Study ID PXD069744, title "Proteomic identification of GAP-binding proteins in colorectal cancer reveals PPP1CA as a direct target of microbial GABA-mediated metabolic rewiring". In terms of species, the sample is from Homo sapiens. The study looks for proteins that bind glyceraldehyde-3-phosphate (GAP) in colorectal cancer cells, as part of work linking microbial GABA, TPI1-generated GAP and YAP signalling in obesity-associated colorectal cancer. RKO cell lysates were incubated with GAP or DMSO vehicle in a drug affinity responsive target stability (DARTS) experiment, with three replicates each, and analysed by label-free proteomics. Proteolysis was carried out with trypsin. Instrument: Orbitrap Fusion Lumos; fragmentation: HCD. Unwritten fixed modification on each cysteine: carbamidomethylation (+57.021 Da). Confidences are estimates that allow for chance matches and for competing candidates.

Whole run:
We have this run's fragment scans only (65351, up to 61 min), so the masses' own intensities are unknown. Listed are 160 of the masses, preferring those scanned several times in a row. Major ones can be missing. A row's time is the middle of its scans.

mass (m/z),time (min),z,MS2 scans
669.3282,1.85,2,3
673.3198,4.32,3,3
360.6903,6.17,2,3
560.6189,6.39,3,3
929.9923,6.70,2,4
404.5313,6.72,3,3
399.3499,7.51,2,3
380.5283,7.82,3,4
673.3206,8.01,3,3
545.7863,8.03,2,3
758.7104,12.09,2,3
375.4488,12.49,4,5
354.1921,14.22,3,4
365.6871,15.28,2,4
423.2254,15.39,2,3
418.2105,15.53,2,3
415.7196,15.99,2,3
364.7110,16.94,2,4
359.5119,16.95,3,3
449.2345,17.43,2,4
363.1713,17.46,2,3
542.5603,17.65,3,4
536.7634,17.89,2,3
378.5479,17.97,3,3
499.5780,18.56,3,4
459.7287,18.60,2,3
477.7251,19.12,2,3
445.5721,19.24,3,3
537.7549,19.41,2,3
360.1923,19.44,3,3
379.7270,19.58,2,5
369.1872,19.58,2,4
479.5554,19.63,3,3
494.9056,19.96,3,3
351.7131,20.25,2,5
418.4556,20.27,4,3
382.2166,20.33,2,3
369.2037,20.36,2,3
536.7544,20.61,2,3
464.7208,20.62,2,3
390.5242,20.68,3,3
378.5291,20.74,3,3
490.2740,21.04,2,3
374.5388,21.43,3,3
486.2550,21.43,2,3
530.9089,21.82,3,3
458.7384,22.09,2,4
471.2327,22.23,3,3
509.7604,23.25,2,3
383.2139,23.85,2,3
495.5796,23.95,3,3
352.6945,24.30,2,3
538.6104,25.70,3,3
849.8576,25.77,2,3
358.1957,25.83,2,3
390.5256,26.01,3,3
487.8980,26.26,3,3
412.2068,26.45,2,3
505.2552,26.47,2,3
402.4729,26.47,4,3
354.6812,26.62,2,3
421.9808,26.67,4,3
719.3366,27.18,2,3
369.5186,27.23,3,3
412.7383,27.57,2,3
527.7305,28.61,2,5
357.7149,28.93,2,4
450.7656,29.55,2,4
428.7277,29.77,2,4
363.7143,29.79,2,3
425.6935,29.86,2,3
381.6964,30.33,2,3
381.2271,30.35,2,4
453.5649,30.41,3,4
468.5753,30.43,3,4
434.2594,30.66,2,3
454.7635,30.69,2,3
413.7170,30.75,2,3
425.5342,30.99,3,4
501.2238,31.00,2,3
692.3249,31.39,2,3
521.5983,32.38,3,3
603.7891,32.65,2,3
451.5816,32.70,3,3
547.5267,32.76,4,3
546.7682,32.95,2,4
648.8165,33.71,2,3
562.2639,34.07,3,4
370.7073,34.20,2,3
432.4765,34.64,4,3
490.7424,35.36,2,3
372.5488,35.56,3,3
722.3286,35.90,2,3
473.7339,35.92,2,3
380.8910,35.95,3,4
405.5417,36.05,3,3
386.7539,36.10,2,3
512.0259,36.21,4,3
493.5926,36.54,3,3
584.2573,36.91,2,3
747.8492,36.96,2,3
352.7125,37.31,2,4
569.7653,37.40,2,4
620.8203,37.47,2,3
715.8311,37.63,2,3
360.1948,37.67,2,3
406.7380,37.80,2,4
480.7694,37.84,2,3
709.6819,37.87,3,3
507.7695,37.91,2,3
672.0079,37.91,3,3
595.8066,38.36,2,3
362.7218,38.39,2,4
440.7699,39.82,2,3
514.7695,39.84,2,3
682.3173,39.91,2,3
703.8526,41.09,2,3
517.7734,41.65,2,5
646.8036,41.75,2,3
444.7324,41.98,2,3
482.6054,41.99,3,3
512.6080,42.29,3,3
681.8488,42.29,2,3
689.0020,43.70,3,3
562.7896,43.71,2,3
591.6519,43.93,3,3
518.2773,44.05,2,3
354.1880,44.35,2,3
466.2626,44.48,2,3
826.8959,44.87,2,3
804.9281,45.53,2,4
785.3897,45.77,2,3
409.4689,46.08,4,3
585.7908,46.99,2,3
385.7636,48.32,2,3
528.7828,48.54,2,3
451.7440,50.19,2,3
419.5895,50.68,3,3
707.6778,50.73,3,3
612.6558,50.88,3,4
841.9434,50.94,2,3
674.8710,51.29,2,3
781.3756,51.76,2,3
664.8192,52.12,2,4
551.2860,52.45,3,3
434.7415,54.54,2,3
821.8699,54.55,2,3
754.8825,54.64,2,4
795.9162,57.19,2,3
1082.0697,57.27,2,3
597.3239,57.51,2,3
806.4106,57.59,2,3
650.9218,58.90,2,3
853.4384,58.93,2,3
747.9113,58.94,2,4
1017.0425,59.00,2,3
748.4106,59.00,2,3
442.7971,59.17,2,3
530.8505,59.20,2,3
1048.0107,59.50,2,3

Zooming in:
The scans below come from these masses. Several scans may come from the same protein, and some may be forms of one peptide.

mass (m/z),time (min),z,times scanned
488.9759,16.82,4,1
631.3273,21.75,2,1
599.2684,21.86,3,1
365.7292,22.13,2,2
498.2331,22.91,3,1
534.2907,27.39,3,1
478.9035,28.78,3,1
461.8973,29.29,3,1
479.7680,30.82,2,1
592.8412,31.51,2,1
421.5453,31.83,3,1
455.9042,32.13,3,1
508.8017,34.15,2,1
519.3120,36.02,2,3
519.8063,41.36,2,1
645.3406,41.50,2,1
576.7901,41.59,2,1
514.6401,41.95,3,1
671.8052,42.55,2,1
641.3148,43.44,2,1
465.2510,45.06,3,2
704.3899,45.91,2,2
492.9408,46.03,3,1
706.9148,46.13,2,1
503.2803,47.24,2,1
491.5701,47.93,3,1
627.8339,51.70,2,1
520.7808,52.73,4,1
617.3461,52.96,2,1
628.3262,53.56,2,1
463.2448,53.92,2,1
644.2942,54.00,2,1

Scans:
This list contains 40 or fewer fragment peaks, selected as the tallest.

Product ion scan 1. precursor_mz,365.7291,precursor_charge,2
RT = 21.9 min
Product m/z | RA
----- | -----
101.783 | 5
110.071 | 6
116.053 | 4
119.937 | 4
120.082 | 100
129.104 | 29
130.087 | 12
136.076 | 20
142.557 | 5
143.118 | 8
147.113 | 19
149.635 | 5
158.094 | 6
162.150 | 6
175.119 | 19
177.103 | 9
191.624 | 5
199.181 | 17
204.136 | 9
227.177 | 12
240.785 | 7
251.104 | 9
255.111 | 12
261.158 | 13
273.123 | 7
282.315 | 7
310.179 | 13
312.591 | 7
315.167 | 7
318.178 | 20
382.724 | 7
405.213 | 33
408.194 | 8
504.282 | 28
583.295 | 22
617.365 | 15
Ion assignments:
- y1, 147.113
- y2, 204.136
- y3, 261.158
- y4, 318.178
- y5, 405.213
- y6, 504.282
- y7, 617.365
- b2, 227.177
- y1-H2O, 129.104
- y1-NH3, 130.087
- a2, 199.181
Assignment: ILVSGGGK
Assignment confidence: 99%
Alternative assignments: none

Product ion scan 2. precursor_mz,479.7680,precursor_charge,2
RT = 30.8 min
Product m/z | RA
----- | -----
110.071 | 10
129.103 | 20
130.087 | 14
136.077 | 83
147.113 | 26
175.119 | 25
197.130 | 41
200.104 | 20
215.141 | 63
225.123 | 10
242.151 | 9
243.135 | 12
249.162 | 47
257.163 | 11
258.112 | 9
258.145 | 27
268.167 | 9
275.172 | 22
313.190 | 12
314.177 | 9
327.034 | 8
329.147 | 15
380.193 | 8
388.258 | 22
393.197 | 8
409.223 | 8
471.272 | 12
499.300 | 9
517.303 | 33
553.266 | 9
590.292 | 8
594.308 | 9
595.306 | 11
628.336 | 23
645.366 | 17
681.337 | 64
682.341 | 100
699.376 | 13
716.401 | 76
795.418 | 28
Ion assignments:
- y1, 147.113
- y2, 275.172
- y3, 388.258
- y4, 517.303
- y5, 645.366
- y6, 716.401
- b2, 243.135
- b3, 314.177
- y1-H2O, 129.103
- y1-NH3, 130.087
- y2-H2O, 257.163
- y2-NH3, 258.145
- y5-NH3, 628.336
- y6-NH3, 699.376
- b2-H2O, 225.123
- b5-H2O, 553.266
- a2, 215.141
- int LAQ, 313.190
- int AQQ(+0.98), 329.147
Assignment: ELAQQ(+0.98)IQK
Assignment confidence: 99%
Alternative assignments: none

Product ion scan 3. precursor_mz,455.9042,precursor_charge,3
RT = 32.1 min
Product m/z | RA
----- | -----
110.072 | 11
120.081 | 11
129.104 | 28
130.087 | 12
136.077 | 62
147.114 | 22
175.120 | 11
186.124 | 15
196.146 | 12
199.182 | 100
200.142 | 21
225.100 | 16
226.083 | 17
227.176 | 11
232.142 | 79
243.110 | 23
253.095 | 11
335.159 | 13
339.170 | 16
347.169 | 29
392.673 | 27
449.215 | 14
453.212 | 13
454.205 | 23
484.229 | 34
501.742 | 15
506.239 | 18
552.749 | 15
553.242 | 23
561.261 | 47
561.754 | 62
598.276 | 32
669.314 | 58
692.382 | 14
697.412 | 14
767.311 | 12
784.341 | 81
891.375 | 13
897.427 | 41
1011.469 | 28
Ion assignments:
- y1, 175.120
- y2, 232.142
- y3, 347.169
- y4, 484.229
- y5, 598.276
- y6, 669.314
- y6^2, 335.159
- y7, 784.341
- y7^2, 392.673
- y8, 897.427
- y8^2, 449.215
- y9, 1011.469
- y9^2, 506.239
- b2, 227.176
- y7-NH3, 767.311
- y10-H2O^2, 561.261
- y10-NH3^2, 561.754
- a2, 199.182
- int HD-CO, 225.100
- int QN, 243.110
- int HD, 253.095
- Imm-H, 110.072
Assignment: LIQNLDANHDGR
Assignment confidence: 99%
Alternative assignments: none

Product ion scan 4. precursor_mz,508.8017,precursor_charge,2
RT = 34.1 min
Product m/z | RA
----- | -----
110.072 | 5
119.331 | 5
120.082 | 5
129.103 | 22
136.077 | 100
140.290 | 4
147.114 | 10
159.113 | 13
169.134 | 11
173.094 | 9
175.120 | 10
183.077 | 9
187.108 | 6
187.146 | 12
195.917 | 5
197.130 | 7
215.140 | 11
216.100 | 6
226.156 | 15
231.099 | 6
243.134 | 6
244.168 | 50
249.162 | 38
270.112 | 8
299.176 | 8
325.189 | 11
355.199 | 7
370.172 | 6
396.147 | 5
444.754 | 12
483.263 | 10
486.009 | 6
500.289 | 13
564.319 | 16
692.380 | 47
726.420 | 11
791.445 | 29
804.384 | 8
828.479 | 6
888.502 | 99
Ion assignments:
- y1, 175.120
- y4, 564.319
- y5, 692.380
- y6, 791.445
- y7, 888.502
- y7^2, 444.754
- b2, 226.156
- precursor-NH3^2, 500.289
- int PVQ, 325.189
- Imm-F, 120.082
Assignment: KPVQIFER
Assignment confidence: 90%
Alternative assignments: none

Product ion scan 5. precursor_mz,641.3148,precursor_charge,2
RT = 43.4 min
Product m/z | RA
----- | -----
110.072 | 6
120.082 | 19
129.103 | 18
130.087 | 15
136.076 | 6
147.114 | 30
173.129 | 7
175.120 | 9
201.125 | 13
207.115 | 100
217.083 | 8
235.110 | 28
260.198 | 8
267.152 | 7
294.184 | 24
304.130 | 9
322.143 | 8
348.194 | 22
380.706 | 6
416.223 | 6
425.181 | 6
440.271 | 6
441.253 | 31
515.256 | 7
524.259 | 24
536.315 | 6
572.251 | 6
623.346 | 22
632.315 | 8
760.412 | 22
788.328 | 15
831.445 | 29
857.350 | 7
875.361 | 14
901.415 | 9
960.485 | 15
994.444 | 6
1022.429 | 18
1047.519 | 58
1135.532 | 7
Ion assignments:
- y1, 147.114
- y2, 260.198
- y4, 536.315
- y5, 623.346
- y6, 760.412
- y6^2, 380.706
- y7, 831.445
- y7^2, 416.223
- y8, 960.485
- y9, 1047.519
- y9^2, 524.259
- b2, 235.110
- b3, 322.143
- b8, 875.361
- b9, 1022.429
- y1-H2O, 129.103
- y1-NH3, 130.087
- y9-H2O^2, 515.256
- b3-H2O, 304.130
- b8-H2O, 857.350
- a2, 207.115
- precursor-H2O^2, 632.315
- int SE, 217.083
- int SEAH, 425.181
- Imm-H, 110.072
- Imm-F, 120.082
Assignment: SFSEAHSEFLK
Assignment confidence: 99%
Alternative assignments: none

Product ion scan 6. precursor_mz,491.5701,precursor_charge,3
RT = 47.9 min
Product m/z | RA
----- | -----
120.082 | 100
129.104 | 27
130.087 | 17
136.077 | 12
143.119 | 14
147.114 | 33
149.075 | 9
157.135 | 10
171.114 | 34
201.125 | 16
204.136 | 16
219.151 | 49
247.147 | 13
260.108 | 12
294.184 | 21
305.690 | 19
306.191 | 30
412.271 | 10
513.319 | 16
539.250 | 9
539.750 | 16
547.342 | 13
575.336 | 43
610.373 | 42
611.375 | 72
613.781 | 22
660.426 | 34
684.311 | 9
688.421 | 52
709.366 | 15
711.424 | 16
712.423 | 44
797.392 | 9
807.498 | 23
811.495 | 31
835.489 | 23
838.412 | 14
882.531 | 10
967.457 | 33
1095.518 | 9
Ion assignments:
- y1, 147.114
- y2, 204.136
- y6, 709.366
- y7, 838.412
- y8, 967.457
- y9, 1095.518
- y10^2, 613.781
- b2, 247.147
- y1-H2O, 129.104
- y1-NH3, 130.087
- y9-NH3^2, 539.750
- a2, 219.151
- Imm-F, 120.082
Assignment: FVMQEEFSRDGK
Assignment confidence: 99%
Alternative assignments: none

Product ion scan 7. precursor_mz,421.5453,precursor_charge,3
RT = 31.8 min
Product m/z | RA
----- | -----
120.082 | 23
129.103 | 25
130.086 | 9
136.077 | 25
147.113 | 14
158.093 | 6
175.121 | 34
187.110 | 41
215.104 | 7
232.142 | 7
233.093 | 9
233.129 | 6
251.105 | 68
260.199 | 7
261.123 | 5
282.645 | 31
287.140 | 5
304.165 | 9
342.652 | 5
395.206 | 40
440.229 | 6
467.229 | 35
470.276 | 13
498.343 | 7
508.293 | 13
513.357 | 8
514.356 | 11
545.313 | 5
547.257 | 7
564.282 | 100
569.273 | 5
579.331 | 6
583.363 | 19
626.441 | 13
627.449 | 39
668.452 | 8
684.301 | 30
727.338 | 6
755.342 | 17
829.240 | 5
Ion assignments:
- y1, 175.121
- y2, 232.142
- y3, 395.206
- y4, 508.293
- y5, 579.331
- b4, 440.229
- b5, 569.273
- b6, 684.301
- b6^2, 342.652
- b7, 755.342
- y1-NH3, 158.093
- a7, 727.338
- Imm-Y, 136.077
Assignment: PRDAEDAIYGR
Assignment confidence: 99%
Alternative assignments: none

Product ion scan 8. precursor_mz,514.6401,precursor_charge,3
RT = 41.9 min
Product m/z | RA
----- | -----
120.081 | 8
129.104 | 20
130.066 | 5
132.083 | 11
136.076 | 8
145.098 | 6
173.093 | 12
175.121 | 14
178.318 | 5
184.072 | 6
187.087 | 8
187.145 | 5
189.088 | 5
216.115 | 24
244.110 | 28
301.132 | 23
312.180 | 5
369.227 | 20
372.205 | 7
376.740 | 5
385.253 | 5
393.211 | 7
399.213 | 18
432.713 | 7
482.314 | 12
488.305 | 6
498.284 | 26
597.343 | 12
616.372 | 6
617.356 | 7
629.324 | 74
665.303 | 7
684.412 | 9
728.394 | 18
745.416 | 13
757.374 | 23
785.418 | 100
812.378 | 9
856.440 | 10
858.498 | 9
Ion assignments:
- y4, 488.305
- y5, 617.356
- y6, 745.416
- y7, 858.498
- b2^2, 129.104
- b6, 684.412
- y6-NH3, 728.394
Assignment: KKVEAQLQELQ(+0.98)VK
Assignment confidence: 75%
Alternative assignments: KKVEAQLQ(+0.98)ELQVK 5%

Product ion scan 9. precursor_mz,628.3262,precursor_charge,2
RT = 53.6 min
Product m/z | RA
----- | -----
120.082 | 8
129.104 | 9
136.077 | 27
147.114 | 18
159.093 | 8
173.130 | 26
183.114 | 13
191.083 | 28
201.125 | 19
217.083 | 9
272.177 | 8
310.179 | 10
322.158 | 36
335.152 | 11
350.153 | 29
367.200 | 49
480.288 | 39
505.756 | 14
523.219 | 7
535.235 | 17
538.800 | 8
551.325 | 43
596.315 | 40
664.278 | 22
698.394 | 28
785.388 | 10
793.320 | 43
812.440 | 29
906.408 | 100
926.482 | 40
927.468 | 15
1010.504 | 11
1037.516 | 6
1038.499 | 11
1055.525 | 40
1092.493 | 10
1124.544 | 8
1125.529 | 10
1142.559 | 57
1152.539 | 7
Ion assignments:
- y1, 147.114
- y2, 310.179
- y3, 367.200
- y4, 480.288
- y5, 551.325
- y6, 698.394
- y7, 812.440
- y8, 926.482
- y9, 1055.525
- y10, 1142.559
- b2, 201.125
- y1-H2O, 129.104
- y9-NH3, 1038.499
- y10-H2O, 1124.544
- y10-NH3, 1125.529
- b2-H2O, 183.114
- a2, 173.130
- int SQ(+0.98), 217.083
- Imm-F, 120.082
- Imm-Y, 136.077
Assignment: LSQ(+0.98)NNFALGYK
Assignment confidence: 65%
Alternative assignments: LSQN(+0.98)NFALGYK 35%

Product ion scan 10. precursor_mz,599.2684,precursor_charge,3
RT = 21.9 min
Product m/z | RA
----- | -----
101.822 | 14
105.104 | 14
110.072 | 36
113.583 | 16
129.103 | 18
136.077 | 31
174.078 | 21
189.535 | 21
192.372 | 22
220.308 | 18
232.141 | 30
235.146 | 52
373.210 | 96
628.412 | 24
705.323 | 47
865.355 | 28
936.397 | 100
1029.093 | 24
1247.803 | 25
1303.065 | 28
Ion assignments: none made
Assignment: no confident match

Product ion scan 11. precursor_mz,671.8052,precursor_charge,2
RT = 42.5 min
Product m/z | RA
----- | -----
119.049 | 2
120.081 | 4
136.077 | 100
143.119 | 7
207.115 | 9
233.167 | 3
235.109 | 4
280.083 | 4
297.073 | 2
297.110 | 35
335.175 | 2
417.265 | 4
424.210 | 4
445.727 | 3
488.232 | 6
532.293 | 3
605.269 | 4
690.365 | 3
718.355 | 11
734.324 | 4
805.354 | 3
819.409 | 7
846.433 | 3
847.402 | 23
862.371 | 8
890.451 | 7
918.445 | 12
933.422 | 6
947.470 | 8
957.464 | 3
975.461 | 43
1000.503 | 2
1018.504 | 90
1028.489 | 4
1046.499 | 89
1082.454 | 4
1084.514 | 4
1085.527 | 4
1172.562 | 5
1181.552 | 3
Ion assignments:
- y2, 297.110
- y10, 1082.454
- b3, 417.265
- b4, 532.293
- b6, 718.355
- b7, 847.402
- b8, 918.445
- b9, 975.461
- b9^2, 488.232
- b10, 1046.499
- b10-H2O, 1028.489
- a2, 233.167
- a6, 690.365
- a7, 819.409
- a9, 947.470
- a10, 1018.504
- int AY-CO, 207.115
- int AY, 235.109
- Imm-F, 120.081
- Imm-Y, 136.077
Assignment: IFRDGEEAGAYD
Assignment confidence: 99%
Alternative assignments: none

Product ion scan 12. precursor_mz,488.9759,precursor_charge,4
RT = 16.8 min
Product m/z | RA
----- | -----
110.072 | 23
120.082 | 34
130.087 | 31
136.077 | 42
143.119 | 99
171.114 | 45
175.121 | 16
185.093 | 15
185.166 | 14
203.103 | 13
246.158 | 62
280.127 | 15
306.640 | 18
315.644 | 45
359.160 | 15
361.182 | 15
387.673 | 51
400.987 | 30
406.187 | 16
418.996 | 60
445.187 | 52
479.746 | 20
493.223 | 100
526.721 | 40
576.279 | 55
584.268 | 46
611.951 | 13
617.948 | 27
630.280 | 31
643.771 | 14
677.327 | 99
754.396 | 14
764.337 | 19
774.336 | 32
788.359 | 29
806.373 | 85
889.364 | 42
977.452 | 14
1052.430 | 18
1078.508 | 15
Ion assignments: none made
Assignment: no reliable match

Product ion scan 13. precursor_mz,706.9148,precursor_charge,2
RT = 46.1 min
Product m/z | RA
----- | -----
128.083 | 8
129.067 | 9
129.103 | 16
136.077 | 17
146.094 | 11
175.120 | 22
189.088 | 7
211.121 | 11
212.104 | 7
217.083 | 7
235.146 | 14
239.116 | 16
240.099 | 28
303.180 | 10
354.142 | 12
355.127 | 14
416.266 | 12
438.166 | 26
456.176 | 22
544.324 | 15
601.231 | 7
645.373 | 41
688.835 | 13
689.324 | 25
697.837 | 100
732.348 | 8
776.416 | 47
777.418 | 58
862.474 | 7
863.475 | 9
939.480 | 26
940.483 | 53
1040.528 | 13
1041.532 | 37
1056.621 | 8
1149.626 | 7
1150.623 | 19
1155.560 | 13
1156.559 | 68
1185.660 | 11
Ion assignments:
- y9, 1056.621
- y10, 1185.660
- y1-H2O, 129.103
- b10-H2O, 1149.626
- b10-NH3, 1150.623
Assignment: KVEAQLQELQVK
Assignment confidence: 60%
Alternative assignments: none

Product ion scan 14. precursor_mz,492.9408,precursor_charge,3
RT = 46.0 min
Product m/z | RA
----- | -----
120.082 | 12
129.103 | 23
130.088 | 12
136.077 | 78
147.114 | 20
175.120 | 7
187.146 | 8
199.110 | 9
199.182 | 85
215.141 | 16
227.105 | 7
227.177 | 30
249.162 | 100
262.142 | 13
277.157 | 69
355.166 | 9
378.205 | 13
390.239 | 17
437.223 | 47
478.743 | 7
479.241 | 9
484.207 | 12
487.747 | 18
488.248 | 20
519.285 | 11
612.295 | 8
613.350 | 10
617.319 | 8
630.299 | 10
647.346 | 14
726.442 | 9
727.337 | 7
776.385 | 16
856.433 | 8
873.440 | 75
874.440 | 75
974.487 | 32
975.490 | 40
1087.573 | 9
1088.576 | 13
Ion assignments:
- y1, 147.114
- y2, 262.142
- y4, 519.285
- y5, 647.346
- y6, 776.385
- y7, 873.440
- y7^2, 437.223
- y8, 974.487
- y8^2, 487.747
- b2, 227.177
- b3, 390.239
- b9, 1087.573
- y1-H2O, 129.103
- y1-NH3, 130.088
- y8-H2O^2, 478.743
- a2, 199.182
- int LT-CO, 187.146
- int TP, 199.110
- int LT, 215.141
- int PE, 227.105
- int LY-CO, 249.162
- int LY, 277.157
- int PEQ, 355.166
- int YLT, 378.205
- int PEQE, 484.207
- Imm-Y, 136.077
- y8-H2O^2 isotope, 479.241
- y8^2 isotope, 488.248
- y7 isotope, 874.440
Assignment: ILYLTPEQEKDK
Assignment confidence: 99%
Alternative assignments: none

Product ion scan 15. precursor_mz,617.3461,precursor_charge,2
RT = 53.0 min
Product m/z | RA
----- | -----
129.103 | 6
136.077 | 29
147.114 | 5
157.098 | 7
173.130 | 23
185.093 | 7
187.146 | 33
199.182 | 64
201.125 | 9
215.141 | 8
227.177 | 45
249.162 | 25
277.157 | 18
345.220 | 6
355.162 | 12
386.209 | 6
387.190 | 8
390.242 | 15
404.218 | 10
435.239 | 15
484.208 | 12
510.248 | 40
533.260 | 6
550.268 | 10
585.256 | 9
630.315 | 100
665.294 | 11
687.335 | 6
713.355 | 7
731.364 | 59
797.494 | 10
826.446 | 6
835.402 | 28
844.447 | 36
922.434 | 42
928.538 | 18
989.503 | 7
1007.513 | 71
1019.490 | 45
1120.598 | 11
Relative to scan 14, the neutral mass is about 243.12 Da lighter. Shared peaks include that scan's b2, b3 and y1. Moved by the same mass: scan 14's y5 to 404.218 (y3 here), y6 to 533.260 (y4 here), y7 to 630.315 (y5 here), y8 to 731.364 (y6 here).
Ion assignments:
- y1, 147.114
- y3, 404.218
- y4, 533.260
- y5, 630.315
- y6, 731.364
- y7, 844.447
- y8, 1007.513
- y9, 1120.598
- b2, 227.177
- b3, 390.242
- y1-H2O, 129.103
- y3-H2O, 386.209
- y3-NH3, 387.190
- y6-H2O, 713.355
- y7-H2O, 826.446
- y8-H2O, 989.503
- a2, 199.182
- int LY-CO, 249.162
- int LY, 277.157
- int PEQ, 355.162
- int PEQE, 484.208
- Imm-Y, 136.077
Assignment: ILYLTPEQEK
Assignment confidence: 99%
Alternative assignments: none
Another precursor seems to contribute: TLPSGLDDYPR [z=2] - b2 215.141, y3 435.239, y4 550.268, y5 665.294, y7 835.402, y8 922.434, y9 1019.490

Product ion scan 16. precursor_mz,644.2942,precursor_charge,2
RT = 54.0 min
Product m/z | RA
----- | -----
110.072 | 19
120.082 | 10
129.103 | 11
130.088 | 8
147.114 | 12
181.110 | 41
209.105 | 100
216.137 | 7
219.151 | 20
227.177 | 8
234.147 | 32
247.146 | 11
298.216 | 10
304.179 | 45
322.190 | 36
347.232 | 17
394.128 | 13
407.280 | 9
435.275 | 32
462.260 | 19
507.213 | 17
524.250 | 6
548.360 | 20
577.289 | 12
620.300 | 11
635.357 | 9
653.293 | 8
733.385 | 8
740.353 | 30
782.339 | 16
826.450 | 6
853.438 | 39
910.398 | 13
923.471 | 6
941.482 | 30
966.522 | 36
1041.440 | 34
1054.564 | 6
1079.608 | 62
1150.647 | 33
Compared with scan 6, the neutral mass is about 185.11 Da lighter. Recurring here: that scan's b2. Shifted by that mass: scan 6's y6 to 524.250 (y4 here), y7 to 653.293 (y5 here), y8 to 782.339 (y6 here), y9 to 910.398 (y7 here).
Ion assignments:
- y4, 524.250
- y5, 653.293
- y6, 782.339
- y7, 910.398
- y8, 1041.440
- b2, 247.146
- a2, 219.151
- Imm-F, 120.082
Assignment: FVMQEEFSRD
Assignment confidence: 95%
Alternative assignments: none

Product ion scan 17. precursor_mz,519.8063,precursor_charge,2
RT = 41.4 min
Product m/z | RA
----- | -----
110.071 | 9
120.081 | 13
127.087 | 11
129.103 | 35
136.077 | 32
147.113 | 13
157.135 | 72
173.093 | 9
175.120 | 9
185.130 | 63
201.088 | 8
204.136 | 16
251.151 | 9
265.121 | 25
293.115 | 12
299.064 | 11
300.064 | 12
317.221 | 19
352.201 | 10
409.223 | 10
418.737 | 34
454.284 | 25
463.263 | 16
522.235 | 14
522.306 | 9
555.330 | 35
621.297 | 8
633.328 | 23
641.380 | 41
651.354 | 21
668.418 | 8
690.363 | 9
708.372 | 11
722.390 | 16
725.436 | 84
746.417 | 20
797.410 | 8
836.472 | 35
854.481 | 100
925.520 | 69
Ion assignments:
- y1, 147.113
- y2, 204.136
- y3, 317.221
- y4, 454.284
- y5, 555.330
- y6, 668.418
- y7, 725.436
- y8, 854.481
- y9, 925.520
- y9^2, 463.263
- b2, 185.130
- b7, 722.390
- y1-H2O, 129.103
- y8-H2O, 836.472
- y8-H2O^2, 418.737
- a2, 157.135
- int AQ(+0.98)-CO, 173.093
- int AQ(+0.98), 201.088
- int HL, 251.151
- int LTH, 352.201
- int GLTH, 409.223
- Imm-H, 110.071
Assignment: LAQ(+0.98)GLTHLGK
Assignment confidence: 99%
Alternative assignments: none

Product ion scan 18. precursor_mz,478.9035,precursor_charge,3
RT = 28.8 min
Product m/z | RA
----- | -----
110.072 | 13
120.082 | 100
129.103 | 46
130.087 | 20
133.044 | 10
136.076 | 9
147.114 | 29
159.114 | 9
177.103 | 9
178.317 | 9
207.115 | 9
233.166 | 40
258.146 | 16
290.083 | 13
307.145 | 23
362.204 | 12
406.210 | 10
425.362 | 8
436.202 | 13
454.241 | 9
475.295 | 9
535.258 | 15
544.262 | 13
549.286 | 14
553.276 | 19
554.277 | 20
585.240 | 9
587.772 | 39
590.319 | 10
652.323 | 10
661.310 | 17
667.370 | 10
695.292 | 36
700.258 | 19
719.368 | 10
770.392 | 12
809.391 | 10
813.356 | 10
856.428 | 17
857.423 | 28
Ion assignments:
- y1, 147.114
- y3, 362.204
- y4, 475.295
- y5, 590.319
- y6, 719.368
- y7, 856.428
- y10^2, 544.262
- y11^2, 587.772
- y12^2, 661.310
- y1-H2O, 129.103
- y1-NH3, 130.087
- y2-NH3, 258.146
- y10-H2O^2, 535.258
- a2, 233.166
- Imm-H, 110.072
- Imm-F, 120.082
Assignment: IFSGSSHQ(+0.98)DLSQK
Assignment confidence: 99%
Alternative assignments: none

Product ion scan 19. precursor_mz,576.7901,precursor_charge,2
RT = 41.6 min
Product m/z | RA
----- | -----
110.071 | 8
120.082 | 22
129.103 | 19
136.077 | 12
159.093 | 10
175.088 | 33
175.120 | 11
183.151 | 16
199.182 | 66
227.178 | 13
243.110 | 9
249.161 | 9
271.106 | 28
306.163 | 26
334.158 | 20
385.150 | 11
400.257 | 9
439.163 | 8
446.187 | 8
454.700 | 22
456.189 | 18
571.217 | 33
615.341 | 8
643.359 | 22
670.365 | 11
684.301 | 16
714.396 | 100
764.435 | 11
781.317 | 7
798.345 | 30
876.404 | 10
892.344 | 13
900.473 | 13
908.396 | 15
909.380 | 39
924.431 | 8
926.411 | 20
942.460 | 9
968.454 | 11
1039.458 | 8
Against scan 3, the neutral mass is about 213.13 Da lighter. The peaks in common include scan 3's b2. Moved by the same mass: scan 3's y4 to 271.106 (y2 here), y5 to 385.150 (y3 here), y6 to 456.189 (y4 here), y7 to 571.217 (y5 here), y8 to 684.301 (y6 here).
Ion assignments:
- y2, 271.106
- y3, 385.150
- y4, 456.189
- y5, 571.217
- y6, 684.301
- y7, 798.345
- y8, 926.411
- b2, 227.178
- y4-NH3, 439.163
- y7-NH3, 781.317
- y8-H2O, 908.396
- y8-NH3, 909.380
- y8-H2O^2, 454.700
- a2, 199.182
- int QN, 243.110
- Imm-H, 110.071
Assignment: LIQNLDANHD
Assignment confidence: 99%
Alternative assignments: none

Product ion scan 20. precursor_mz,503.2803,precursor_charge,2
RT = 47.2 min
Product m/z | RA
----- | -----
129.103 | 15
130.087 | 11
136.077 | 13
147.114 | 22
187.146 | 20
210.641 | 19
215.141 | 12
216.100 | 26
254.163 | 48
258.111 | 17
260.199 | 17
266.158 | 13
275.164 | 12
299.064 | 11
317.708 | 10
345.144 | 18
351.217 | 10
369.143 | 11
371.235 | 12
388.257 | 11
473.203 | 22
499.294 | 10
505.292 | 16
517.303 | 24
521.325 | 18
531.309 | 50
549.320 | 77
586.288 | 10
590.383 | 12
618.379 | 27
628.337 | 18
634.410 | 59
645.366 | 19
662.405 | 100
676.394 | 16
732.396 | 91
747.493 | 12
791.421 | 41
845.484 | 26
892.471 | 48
Ion assignments:
- y1, 147.114
- y2, 260.199
- y6, 676.394
- y7, 791.421
- y8, 892.471
- b2, 215.141
- y1-H2O, 129.103
- y1-NH3, 130.087
- a2, 187.146
Assignment: ITDTLDSIK
Assignment confidence: 99%
Alternative assignments: none

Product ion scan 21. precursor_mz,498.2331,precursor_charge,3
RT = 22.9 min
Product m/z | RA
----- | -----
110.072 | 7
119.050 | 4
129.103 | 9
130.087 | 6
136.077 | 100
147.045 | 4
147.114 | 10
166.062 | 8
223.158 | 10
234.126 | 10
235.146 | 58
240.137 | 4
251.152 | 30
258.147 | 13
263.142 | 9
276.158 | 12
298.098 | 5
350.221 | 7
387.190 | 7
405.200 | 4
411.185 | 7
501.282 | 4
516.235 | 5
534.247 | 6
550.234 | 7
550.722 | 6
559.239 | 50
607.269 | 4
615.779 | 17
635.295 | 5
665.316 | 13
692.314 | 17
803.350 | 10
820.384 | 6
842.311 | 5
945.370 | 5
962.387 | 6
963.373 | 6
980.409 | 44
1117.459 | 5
Ion assignments:
- y1, 147.114
- y2, 276.158
- y3, 405.200
- y4, 534.247
- y5, 635.295
- y6, 692.314
- y7, 820.384
- y8, 980.409
- y9, 1117.459
- y9^2, 559.239
- y10^2, 615.779
- y11^2, 665.316
- b2, 263.142
- y1-H2O, 129.103
- y1-NH3, 130.087
- y2-H2O, 258.147
- y3-H2O, 387.190
- y4-H2O, 516.235
- y7-NH3, 803.350
- y8-H2O, 962.387
- y8-NH3, 963.373
- y9-H2O^2, 550.234
- y9-NH3^2, 550.722
- y10-NH3^2, 607.269
- a2, 235.146
- int LH-CO, 223.158
- int LH, 251.152
- int HC, 298.098
- int VLH, 350.221
- int LHC, 411.185
- Imm-H, 110.072
- Imm-Y, 136.077
Assignment: YVLHCQGTEEEK
Assignment confidence: 99%
Alternative assignments: none

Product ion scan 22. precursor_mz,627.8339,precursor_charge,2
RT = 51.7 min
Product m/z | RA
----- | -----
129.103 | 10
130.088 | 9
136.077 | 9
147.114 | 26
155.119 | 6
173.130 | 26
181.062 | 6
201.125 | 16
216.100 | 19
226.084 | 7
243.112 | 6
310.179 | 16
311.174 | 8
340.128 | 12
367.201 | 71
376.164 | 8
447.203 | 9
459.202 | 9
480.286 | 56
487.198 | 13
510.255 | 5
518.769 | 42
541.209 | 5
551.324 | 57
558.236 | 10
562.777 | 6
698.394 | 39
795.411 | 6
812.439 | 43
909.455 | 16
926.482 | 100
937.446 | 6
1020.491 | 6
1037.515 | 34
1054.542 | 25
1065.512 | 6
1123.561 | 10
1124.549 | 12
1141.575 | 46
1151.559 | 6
Ion assignments:
- y1, 147.114
- y2, 310.179
- y3, 367.201
- y4, 480.286
- y5, 551.324
- y6, 698.394
- y7, 812.439
- y8, 926.482
- y9, 1054.542
- y10, 1141.575
- b2, 201.125
- y1-H2O, 129.103
- y1-NH3, 130.088
- y7-NH3, 795.411
- y8-NH3, 909.455
- y9-NH3, 1037.515
- y10-H2O, 1123.561
- y10-NH3, 1124.549
- y10-NH3^2, 562.777
- b3-H2O, 311.174
- a2, 173.130
- int SQ, 216.100
- int QN, 243.112
- int NNF, 376.164
- int NNFA, 447.203
- Imm-Y, 136.077
Assignment: LSQNNFALGYK
Assignment confidence: 99%
Alternative assignments: none

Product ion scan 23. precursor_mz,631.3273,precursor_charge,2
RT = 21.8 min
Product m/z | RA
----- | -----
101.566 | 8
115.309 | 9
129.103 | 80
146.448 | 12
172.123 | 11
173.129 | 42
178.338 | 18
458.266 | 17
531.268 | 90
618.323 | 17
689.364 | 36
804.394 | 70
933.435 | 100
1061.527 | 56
Ion assignments:
- y6, 618.323
- y7, 689.364
- y8, 804.394
- y9, 933.435
- y10, 1061.527
- y10^2, 531.268
- b4, 458.266
- a2, 173.129
Assignment: SIKEN(+0.98)ASAGVER
Assignment confidence: 90%
Alternative assignments: none

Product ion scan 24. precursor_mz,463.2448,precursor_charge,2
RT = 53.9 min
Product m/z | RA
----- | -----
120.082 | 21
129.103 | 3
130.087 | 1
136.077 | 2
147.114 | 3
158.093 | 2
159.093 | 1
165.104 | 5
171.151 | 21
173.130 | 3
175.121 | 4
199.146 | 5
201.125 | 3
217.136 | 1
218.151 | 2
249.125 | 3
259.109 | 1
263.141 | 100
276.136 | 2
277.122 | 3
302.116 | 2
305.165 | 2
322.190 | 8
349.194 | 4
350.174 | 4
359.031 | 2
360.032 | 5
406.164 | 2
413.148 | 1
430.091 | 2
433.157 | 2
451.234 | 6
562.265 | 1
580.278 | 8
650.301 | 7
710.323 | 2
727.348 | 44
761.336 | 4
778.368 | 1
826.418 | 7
Ion assignments:
- y1, 175.121
- y2, 322.190
- y3, 451.234
- y4, 580.278
- y5, 727.348
- y6, 826.418
- b2, 199.146
- y1-NH3, 158.093
- y2-NH3, 305.165
- y4-H2O, 562.265
- y5-NH3, 710.323
- a2, 171.151
- int FQ(+0.98)-CO, 249.125
- int FQ(+0.98), 277.122
- int FQ(+0.98)E, 406.164
- Imm-F, 120.082
Assignment: VVFQ(+0.98)EFR
Assignment confidence: 99%
Alternative assignments: none

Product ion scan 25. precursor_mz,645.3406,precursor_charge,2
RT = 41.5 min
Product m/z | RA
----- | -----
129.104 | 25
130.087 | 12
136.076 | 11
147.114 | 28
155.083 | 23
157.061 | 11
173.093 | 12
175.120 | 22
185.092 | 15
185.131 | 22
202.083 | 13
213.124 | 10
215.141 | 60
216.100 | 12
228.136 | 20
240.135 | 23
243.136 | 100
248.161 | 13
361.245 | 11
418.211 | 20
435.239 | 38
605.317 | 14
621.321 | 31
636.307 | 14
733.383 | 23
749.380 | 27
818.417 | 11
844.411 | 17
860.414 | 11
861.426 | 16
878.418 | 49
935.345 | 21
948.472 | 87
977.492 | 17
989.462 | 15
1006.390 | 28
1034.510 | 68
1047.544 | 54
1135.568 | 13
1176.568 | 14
Ion assignments:
- y1, 147.114
- y2, 248.161
- y3, 361.245
- y5, 605.317
- y6, 733.383
- y7, 861.426
- y8, 948.472
- y9, 1047.544
- y10, 1176.568
- b2, 243.136
- y1-H2O, 129.104
- y1-NH3, 130.087
- y7-NH3, 844.411
- a2, 215.141
- int SQ, 216.100
Assignment: LQ(+0.98)VSQQEDITK
Assignment confidence: 99%
Alternative assignments: none

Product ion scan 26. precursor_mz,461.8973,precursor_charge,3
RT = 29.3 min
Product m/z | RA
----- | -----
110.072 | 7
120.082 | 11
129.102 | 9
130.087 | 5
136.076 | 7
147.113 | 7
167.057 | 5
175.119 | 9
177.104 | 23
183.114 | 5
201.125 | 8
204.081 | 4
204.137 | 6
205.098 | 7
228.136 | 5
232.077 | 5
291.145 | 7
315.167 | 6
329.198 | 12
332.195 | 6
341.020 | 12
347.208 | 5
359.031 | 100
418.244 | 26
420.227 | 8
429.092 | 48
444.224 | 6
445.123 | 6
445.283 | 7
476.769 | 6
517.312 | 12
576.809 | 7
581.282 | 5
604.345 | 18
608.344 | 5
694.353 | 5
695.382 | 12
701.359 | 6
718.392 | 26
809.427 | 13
Ion assignments:
- y1, 147.113
- y7^2, 420.227
- y8^2, 476.769
- y10^2, 576.809
- b2, 232.077
- y1-H2O, 129.102
- y1-NH3, 130.087
- a2, 204.081
- Imm-H, 110.072
Assignment: ACAELHQ(+0.98)NVNVK
Assignment confidence: 30%
Alternative assignments: ACAELHQN(+0.98)VNVK 20%; ACAELHQNVN(+0.98)VK 10%

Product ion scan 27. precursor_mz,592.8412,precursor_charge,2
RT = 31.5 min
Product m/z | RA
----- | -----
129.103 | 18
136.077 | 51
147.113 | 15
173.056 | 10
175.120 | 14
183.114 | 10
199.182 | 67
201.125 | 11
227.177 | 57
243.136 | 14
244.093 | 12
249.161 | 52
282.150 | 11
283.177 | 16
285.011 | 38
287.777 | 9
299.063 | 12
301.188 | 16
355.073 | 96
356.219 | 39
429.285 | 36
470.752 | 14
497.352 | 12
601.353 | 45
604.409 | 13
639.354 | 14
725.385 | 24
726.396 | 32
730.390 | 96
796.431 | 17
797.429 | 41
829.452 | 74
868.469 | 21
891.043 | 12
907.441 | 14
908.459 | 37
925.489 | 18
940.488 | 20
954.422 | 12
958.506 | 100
Ion assignments:
- y1, 147.113
- y3, 301.188
- y6, 601.353
- y7, 730.390
- y8, 829.452
- y9, 958.506
- b2, 227.177
- b3, 356.219
- y1-H2O, 129.103
- y3-H2O, 283.177
- y9-H2O, 940.488
- y9-H2O^2, 470.752
- a2, 199.182
- int LE, 243.136
Assignment: LLEVQ(+0.98)GSRPGK
Assignment confidence: 99%
Alternative assignments: none

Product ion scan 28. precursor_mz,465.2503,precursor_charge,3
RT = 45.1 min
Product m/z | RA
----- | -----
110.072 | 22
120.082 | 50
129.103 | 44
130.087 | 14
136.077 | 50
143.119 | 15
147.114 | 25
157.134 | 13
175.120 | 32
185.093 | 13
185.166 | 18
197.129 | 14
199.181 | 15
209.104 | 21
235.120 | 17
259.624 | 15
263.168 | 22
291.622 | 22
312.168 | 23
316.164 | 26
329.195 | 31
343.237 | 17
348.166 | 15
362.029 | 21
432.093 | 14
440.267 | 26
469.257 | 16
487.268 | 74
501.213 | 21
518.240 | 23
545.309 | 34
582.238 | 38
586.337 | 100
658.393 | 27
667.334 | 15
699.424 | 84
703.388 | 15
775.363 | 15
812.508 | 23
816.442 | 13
Ion assignments:
- y1, 175.120
- y3, 329.195
- y5, 487.268
- y6, 586.337
- y7, 699.424
- y8, 812.508
- b5, 582.238
- b5^2, 291.622
- b6^2, 348.166
- y3-NH3, 312.168
- y5-H2O, 469.257
- b5-CH4SO, 518.240
- int PH, 235.120
- Imm-H, 110.072
Assignment: M(+15.99)EAPHIIVGTPGR
Assignment confidence: 98%
Alternative assignments: none

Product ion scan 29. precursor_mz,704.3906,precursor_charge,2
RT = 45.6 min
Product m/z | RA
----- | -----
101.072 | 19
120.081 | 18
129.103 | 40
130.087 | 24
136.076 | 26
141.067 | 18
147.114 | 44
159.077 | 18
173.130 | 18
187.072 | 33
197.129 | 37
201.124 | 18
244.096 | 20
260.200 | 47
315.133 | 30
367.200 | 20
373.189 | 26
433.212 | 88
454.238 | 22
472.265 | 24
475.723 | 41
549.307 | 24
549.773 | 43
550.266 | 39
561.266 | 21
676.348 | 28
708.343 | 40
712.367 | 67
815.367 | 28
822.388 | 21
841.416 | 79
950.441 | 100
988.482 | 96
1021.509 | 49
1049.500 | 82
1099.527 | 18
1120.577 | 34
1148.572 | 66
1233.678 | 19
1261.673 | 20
Ion assignments:
- y1, 147.114
- y2, 260.200
- b3, 373.189
- b5, 561.266
- b6, 708.343
- b7, 822.388
- b8, 950.441
- b8^2, 475.723
- b9, 1049.500
- b10, 1148.572
- b11, 1261.673
- y1-H2O, 129.103
- y1-NH3, 130.087
- y11-H2O, 1233.678
- a9, 1021.509
- Imm-Q, 101.072
- Imm-F, 120.081
Assignment: RTN(+0.98)STFNQVVLK
Assignment confidence: 95%
Alternative assignments: none

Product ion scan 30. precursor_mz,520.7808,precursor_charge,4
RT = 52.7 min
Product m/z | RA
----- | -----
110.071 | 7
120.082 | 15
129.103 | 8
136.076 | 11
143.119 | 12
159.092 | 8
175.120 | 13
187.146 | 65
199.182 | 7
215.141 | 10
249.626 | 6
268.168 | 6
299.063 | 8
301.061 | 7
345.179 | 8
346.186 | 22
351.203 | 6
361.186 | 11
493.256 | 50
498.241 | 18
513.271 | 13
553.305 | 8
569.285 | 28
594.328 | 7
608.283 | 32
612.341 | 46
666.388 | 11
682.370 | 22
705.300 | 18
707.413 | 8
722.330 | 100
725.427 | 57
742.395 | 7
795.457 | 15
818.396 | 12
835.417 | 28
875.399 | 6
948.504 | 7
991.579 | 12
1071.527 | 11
Ion assignments:
- y1, 175.120
- y3, 361.186
- y4, 498.241
- y4^2, 249.626
- y5, 569.285
- y6, 682.370
- y7, 795.457
- y9, 991.579
- b2, 215.141
- b10-H2O, 1071.527
- a2, 187.146
- Imm-H, 110.071
- Imm-F, 120.082
Assignment: TITGFQ(+0.98)THTTPVLLAHGER
Assignment confidence: 70%
Alternative assignments: TITGFQTHTTPVLLAHGER picked at isotope +1 5%

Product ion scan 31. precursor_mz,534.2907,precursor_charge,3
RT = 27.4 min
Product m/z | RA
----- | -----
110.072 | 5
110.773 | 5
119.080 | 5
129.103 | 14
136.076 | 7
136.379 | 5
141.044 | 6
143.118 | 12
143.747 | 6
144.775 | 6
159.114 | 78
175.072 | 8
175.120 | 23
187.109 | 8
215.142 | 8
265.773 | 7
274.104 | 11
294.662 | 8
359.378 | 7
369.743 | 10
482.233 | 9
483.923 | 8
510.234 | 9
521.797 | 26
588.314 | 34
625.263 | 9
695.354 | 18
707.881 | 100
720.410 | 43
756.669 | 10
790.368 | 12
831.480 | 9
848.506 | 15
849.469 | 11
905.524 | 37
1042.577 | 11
Ion assignments:
- y1, 175.120
- y6, 720.410
- y7, 848.506
- y8, 905.524
- y9^2, 521.797
- y13^2, 707.881
- b2, 187.109
- y7-NH3, 831.480
- a2, 159.114
- int GES, 274.104
- Imm-H, 110.072
- Imm-Y, 136.076
Assignment: SVGESVHGKPSVVYR
Assignment confidence: 90%
Alternative assignments: none

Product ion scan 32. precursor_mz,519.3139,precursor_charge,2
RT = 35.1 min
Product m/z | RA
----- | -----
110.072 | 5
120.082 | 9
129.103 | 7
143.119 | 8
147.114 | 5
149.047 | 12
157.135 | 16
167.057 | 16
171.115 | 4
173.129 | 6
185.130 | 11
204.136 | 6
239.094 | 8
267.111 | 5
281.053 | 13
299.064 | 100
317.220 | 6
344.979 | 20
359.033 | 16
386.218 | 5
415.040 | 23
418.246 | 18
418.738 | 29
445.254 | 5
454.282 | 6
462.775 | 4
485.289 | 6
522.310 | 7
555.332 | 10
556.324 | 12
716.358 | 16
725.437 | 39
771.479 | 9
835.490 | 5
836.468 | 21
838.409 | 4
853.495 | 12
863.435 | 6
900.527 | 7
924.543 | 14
Against scan 17, the neutral mass is about 0.98 Da lighter. Shared peaks include that scan's b2, y1, y2, y3, y4, y5 and y7. Shifted by that mass, divided by the ion's charge: scan 17's y8 to 853.495, y9 to 924.543, y9^2 to 462.775.
Ion assignments:
- y1, 147.114
- y2, 204.136
- y3, 317.220
- y4, 454.282
- y5, 555.332
- y7, 725.437
- y8, 853.495
- y9, 924.543
- y9^2, 462.775
- b2, 185.130
- y1-H2O, 129.103
- y8-H2O, 835.490
- y8-NH3, 836.468
- y8-H2O^2, 418.246
- y8-NH3^2, 418.738
- a2, 157.135
- Imm-H, 110.072
Assignment: LAQGLTHLGK
Assignment confidence: 99%
Alternative assignments: none

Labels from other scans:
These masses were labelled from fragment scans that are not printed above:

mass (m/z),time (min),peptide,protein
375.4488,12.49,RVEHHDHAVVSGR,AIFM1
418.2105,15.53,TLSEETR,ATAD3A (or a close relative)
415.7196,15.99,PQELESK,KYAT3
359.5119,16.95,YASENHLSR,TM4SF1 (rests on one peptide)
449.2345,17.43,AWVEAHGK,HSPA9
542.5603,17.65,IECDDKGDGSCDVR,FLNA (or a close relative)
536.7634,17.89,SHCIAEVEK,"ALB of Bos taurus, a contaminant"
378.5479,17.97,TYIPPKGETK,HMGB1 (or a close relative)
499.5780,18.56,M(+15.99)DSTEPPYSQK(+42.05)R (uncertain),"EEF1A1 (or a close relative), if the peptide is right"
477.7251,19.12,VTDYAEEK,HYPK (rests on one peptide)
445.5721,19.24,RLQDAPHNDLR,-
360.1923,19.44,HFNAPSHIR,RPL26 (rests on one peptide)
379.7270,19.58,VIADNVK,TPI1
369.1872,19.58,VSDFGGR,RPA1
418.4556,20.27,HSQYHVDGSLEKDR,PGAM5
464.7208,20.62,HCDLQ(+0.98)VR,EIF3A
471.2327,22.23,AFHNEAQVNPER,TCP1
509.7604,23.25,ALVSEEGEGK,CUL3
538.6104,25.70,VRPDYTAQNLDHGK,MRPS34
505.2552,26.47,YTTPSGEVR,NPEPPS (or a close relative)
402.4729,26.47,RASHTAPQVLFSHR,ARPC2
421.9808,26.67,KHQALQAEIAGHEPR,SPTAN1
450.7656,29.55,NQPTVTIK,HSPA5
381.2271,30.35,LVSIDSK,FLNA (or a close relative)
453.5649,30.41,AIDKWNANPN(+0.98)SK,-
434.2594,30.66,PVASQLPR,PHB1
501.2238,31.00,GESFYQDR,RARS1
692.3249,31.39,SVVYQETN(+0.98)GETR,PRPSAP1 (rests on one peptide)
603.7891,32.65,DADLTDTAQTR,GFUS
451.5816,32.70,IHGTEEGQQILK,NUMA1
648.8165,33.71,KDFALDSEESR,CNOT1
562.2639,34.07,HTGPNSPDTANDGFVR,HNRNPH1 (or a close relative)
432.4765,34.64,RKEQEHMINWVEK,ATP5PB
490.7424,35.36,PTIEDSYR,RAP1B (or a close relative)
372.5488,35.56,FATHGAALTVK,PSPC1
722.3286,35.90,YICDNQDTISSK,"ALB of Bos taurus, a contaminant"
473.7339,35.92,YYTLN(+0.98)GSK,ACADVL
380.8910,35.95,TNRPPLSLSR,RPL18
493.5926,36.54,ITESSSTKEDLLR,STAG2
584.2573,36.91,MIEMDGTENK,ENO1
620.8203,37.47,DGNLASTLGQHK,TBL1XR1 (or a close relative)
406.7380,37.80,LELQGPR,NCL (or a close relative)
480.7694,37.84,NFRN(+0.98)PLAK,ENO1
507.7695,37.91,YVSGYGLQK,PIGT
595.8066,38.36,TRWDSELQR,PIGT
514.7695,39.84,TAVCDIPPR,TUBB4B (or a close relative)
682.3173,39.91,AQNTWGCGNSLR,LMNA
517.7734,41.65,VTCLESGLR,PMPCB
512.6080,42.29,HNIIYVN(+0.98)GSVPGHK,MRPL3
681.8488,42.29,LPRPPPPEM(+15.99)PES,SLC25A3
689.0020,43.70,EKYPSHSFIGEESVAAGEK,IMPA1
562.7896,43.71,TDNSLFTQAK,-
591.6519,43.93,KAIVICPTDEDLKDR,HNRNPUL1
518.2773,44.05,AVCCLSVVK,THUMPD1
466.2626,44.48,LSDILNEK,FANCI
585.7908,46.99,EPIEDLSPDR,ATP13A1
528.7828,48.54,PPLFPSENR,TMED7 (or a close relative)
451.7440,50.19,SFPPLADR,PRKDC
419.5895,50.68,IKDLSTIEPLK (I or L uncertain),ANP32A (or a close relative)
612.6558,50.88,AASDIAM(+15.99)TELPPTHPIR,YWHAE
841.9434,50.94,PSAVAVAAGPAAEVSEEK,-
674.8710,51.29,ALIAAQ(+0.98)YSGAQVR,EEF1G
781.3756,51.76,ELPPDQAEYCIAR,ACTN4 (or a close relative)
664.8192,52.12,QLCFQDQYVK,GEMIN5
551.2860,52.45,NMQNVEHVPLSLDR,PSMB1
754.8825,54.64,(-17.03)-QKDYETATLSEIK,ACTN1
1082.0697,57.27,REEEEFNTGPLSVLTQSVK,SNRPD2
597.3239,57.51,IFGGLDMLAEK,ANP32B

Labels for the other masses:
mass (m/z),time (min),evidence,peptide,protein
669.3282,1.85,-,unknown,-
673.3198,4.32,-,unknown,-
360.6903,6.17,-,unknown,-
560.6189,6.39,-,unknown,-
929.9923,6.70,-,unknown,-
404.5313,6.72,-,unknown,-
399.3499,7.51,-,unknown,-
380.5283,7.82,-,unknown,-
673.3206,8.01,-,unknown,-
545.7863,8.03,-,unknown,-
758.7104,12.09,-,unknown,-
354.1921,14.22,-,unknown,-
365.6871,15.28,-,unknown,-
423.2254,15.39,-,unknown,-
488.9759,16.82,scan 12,unknown,-
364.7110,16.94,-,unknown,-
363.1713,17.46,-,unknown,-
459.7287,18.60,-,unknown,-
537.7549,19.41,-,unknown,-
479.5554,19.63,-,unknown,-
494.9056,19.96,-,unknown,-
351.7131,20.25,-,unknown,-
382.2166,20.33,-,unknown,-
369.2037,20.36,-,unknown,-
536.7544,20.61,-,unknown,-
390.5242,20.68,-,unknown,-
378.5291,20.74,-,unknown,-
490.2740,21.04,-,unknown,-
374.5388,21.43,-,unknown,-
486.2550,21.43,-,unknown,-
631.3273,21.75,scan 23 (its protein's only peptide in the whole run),SIKEN(+0.98)ASAGVER,RAB13 (rests on one peptide)
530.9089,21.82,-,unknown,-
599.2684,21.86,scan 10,unknown,-
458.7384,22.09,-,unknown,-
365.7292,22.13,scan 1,ILVSGGGK,GPT2
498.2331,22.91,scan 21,YVLHCQGTEEEK,ETF1
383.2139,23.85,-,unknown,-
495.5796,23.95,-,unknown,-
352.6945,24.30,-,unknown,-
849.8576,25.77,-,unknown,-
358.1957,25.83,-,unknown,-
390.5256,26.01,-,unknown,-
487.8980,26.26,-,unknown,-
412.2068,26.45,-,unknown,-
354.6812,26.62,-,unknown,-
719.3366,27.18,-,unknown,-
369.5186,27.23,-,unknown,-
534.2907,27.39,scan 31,SVGESVHGKPSVVYR,RER1
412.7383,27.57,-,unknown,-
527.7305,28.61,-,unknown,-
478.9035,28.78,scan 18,IFSGSSHQ(+0.98)DLSQK,PRPS1 (or a close relative)
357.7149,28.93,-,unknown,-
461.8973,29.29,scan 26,ACAELHQ(+0.98)NVNVK (only a guess),"VPS35, if the peptide is right"
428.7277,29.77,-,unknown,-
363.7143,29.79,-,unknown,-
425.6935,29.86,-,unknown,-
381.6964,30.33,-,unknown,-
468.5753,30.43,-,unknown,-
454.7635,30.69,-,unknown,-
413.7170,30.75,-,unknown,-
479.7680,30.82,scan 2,ELAQQ(+0.98)IQK,EIF4A1 (or a close relative)
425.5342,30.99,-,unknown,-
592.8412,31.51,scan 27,LLEVQ(+0.98)GSRPGK,PPP1CA
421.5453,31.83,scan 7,PRDAEDAIYGR,SRSF9
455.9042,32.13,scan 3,LIQNLDANHDGR,S100A16
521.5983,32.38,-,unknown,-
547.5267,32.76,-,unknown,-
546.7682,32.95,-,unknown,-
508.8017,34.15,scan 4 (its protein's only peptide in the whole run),KPVQIFER,DGUOK (rests on one peptide)
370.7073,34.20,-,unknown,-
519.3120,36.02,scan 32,LAQGLTHLGK,PSMD2
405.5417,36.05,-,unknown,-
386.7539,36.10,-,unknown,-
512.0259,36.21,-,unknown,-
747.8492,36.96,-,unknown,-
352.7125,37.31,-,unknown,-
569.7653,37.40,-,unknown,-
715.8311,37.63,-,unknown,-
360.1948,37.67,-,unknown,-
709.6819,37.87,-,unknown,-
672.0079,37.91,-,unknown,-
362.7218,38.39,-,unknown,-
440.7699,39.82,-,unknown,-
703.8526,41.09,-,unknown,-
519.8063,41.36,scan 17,LAQ(+0.98)GLTHLGK,PSMD2
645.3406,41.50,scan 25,LQ(+0.98)VSQQEDITK,IMPA1
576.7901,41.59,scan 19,LIQNLDANHD,S100A16
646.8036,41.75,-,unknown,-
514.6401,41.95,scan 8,KKVEAQLQELQ(+0.98)VK (uncertain),"MYH9, if the peptide is right"
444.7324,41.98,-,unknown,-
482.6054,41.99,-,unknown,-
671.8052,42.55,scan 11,IFRDGEEAGAYD,PDIA3
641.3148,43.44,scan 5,SFSEAHSEFLK,PDIA3
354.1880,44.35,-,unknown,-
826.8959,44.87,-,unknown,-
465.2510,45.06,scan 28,M(+15.99)EAPHIIVGTPGR,EIF4A1
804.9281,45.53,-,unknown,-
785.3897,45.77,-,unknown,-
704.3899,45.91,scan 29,RTN(+0.98)STFNQVVLK,RPL18
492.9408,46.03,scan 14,ILYLTPEQEKDK,ETF1
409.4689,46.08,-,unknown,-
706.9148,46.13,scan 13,KVEAQLQELQVK (uncertain),"MYH9, if the peptide is right"
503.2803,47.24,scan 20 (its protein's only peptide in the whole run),ITDTLDSIK,CA13 (rests on one peptide)
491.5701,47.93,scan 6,FVMQEEFSRDGK,PDIA3
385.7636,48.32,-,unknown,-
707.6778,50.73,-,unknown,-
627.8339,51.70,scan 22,LSQNNFALGYK,VDAC3
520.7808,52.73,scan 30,TITGFQ(+0.98)THTTPVLLAHGER (uncertain),"PSMD2, if the peptide is right"
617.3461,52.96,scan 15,ILYLTPEQEK,ETF1
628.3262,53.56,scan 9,LSQ(+0.98)NNFALGYK (site uncertain),VDAC3
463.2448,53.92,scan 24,VVFQ(+0.98)EFR,MYH9
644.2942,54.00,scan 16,FVMQEEFSRD,PDIA3
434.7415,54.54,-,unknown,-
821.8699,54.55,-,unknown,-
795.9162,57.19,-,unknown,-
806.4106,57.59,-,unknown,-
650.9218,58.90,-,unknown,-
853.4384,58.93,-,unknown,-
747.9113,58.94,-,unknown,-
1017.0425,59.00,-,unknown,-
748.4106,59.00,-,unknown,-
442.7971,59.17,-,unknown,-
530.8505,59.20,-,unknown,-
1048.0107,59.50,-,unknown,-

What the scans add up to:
- Scans 2 and 28: 2 peptides of Eukaryotic initiation factor 4A-I (EIF4A1, P60842). These scans cover residues 111-118 and 149-161 of its 406 residues. 1 of the peptides could also come from a close relative.
- Scans 3 and 19: 2 peptides of Protein S100-A16 (S100A16, Q96FQ6). These scans cover residues 62-73 of its 103 residues.
- Scans 5, 6, 11 and 16: 4 peptides of Protein disulfide-isomerase A3 (PDIA3, P30101). These scans cover residues 105-116, 163-173 and 336-347 of its 505 residues.
- Scans 14, 15 and 21: 3 peptides of Eukaryotic peptide chain release factor subunit 1 (ETF1, P62495). These scans cover residues 331-354 of its 437 residues.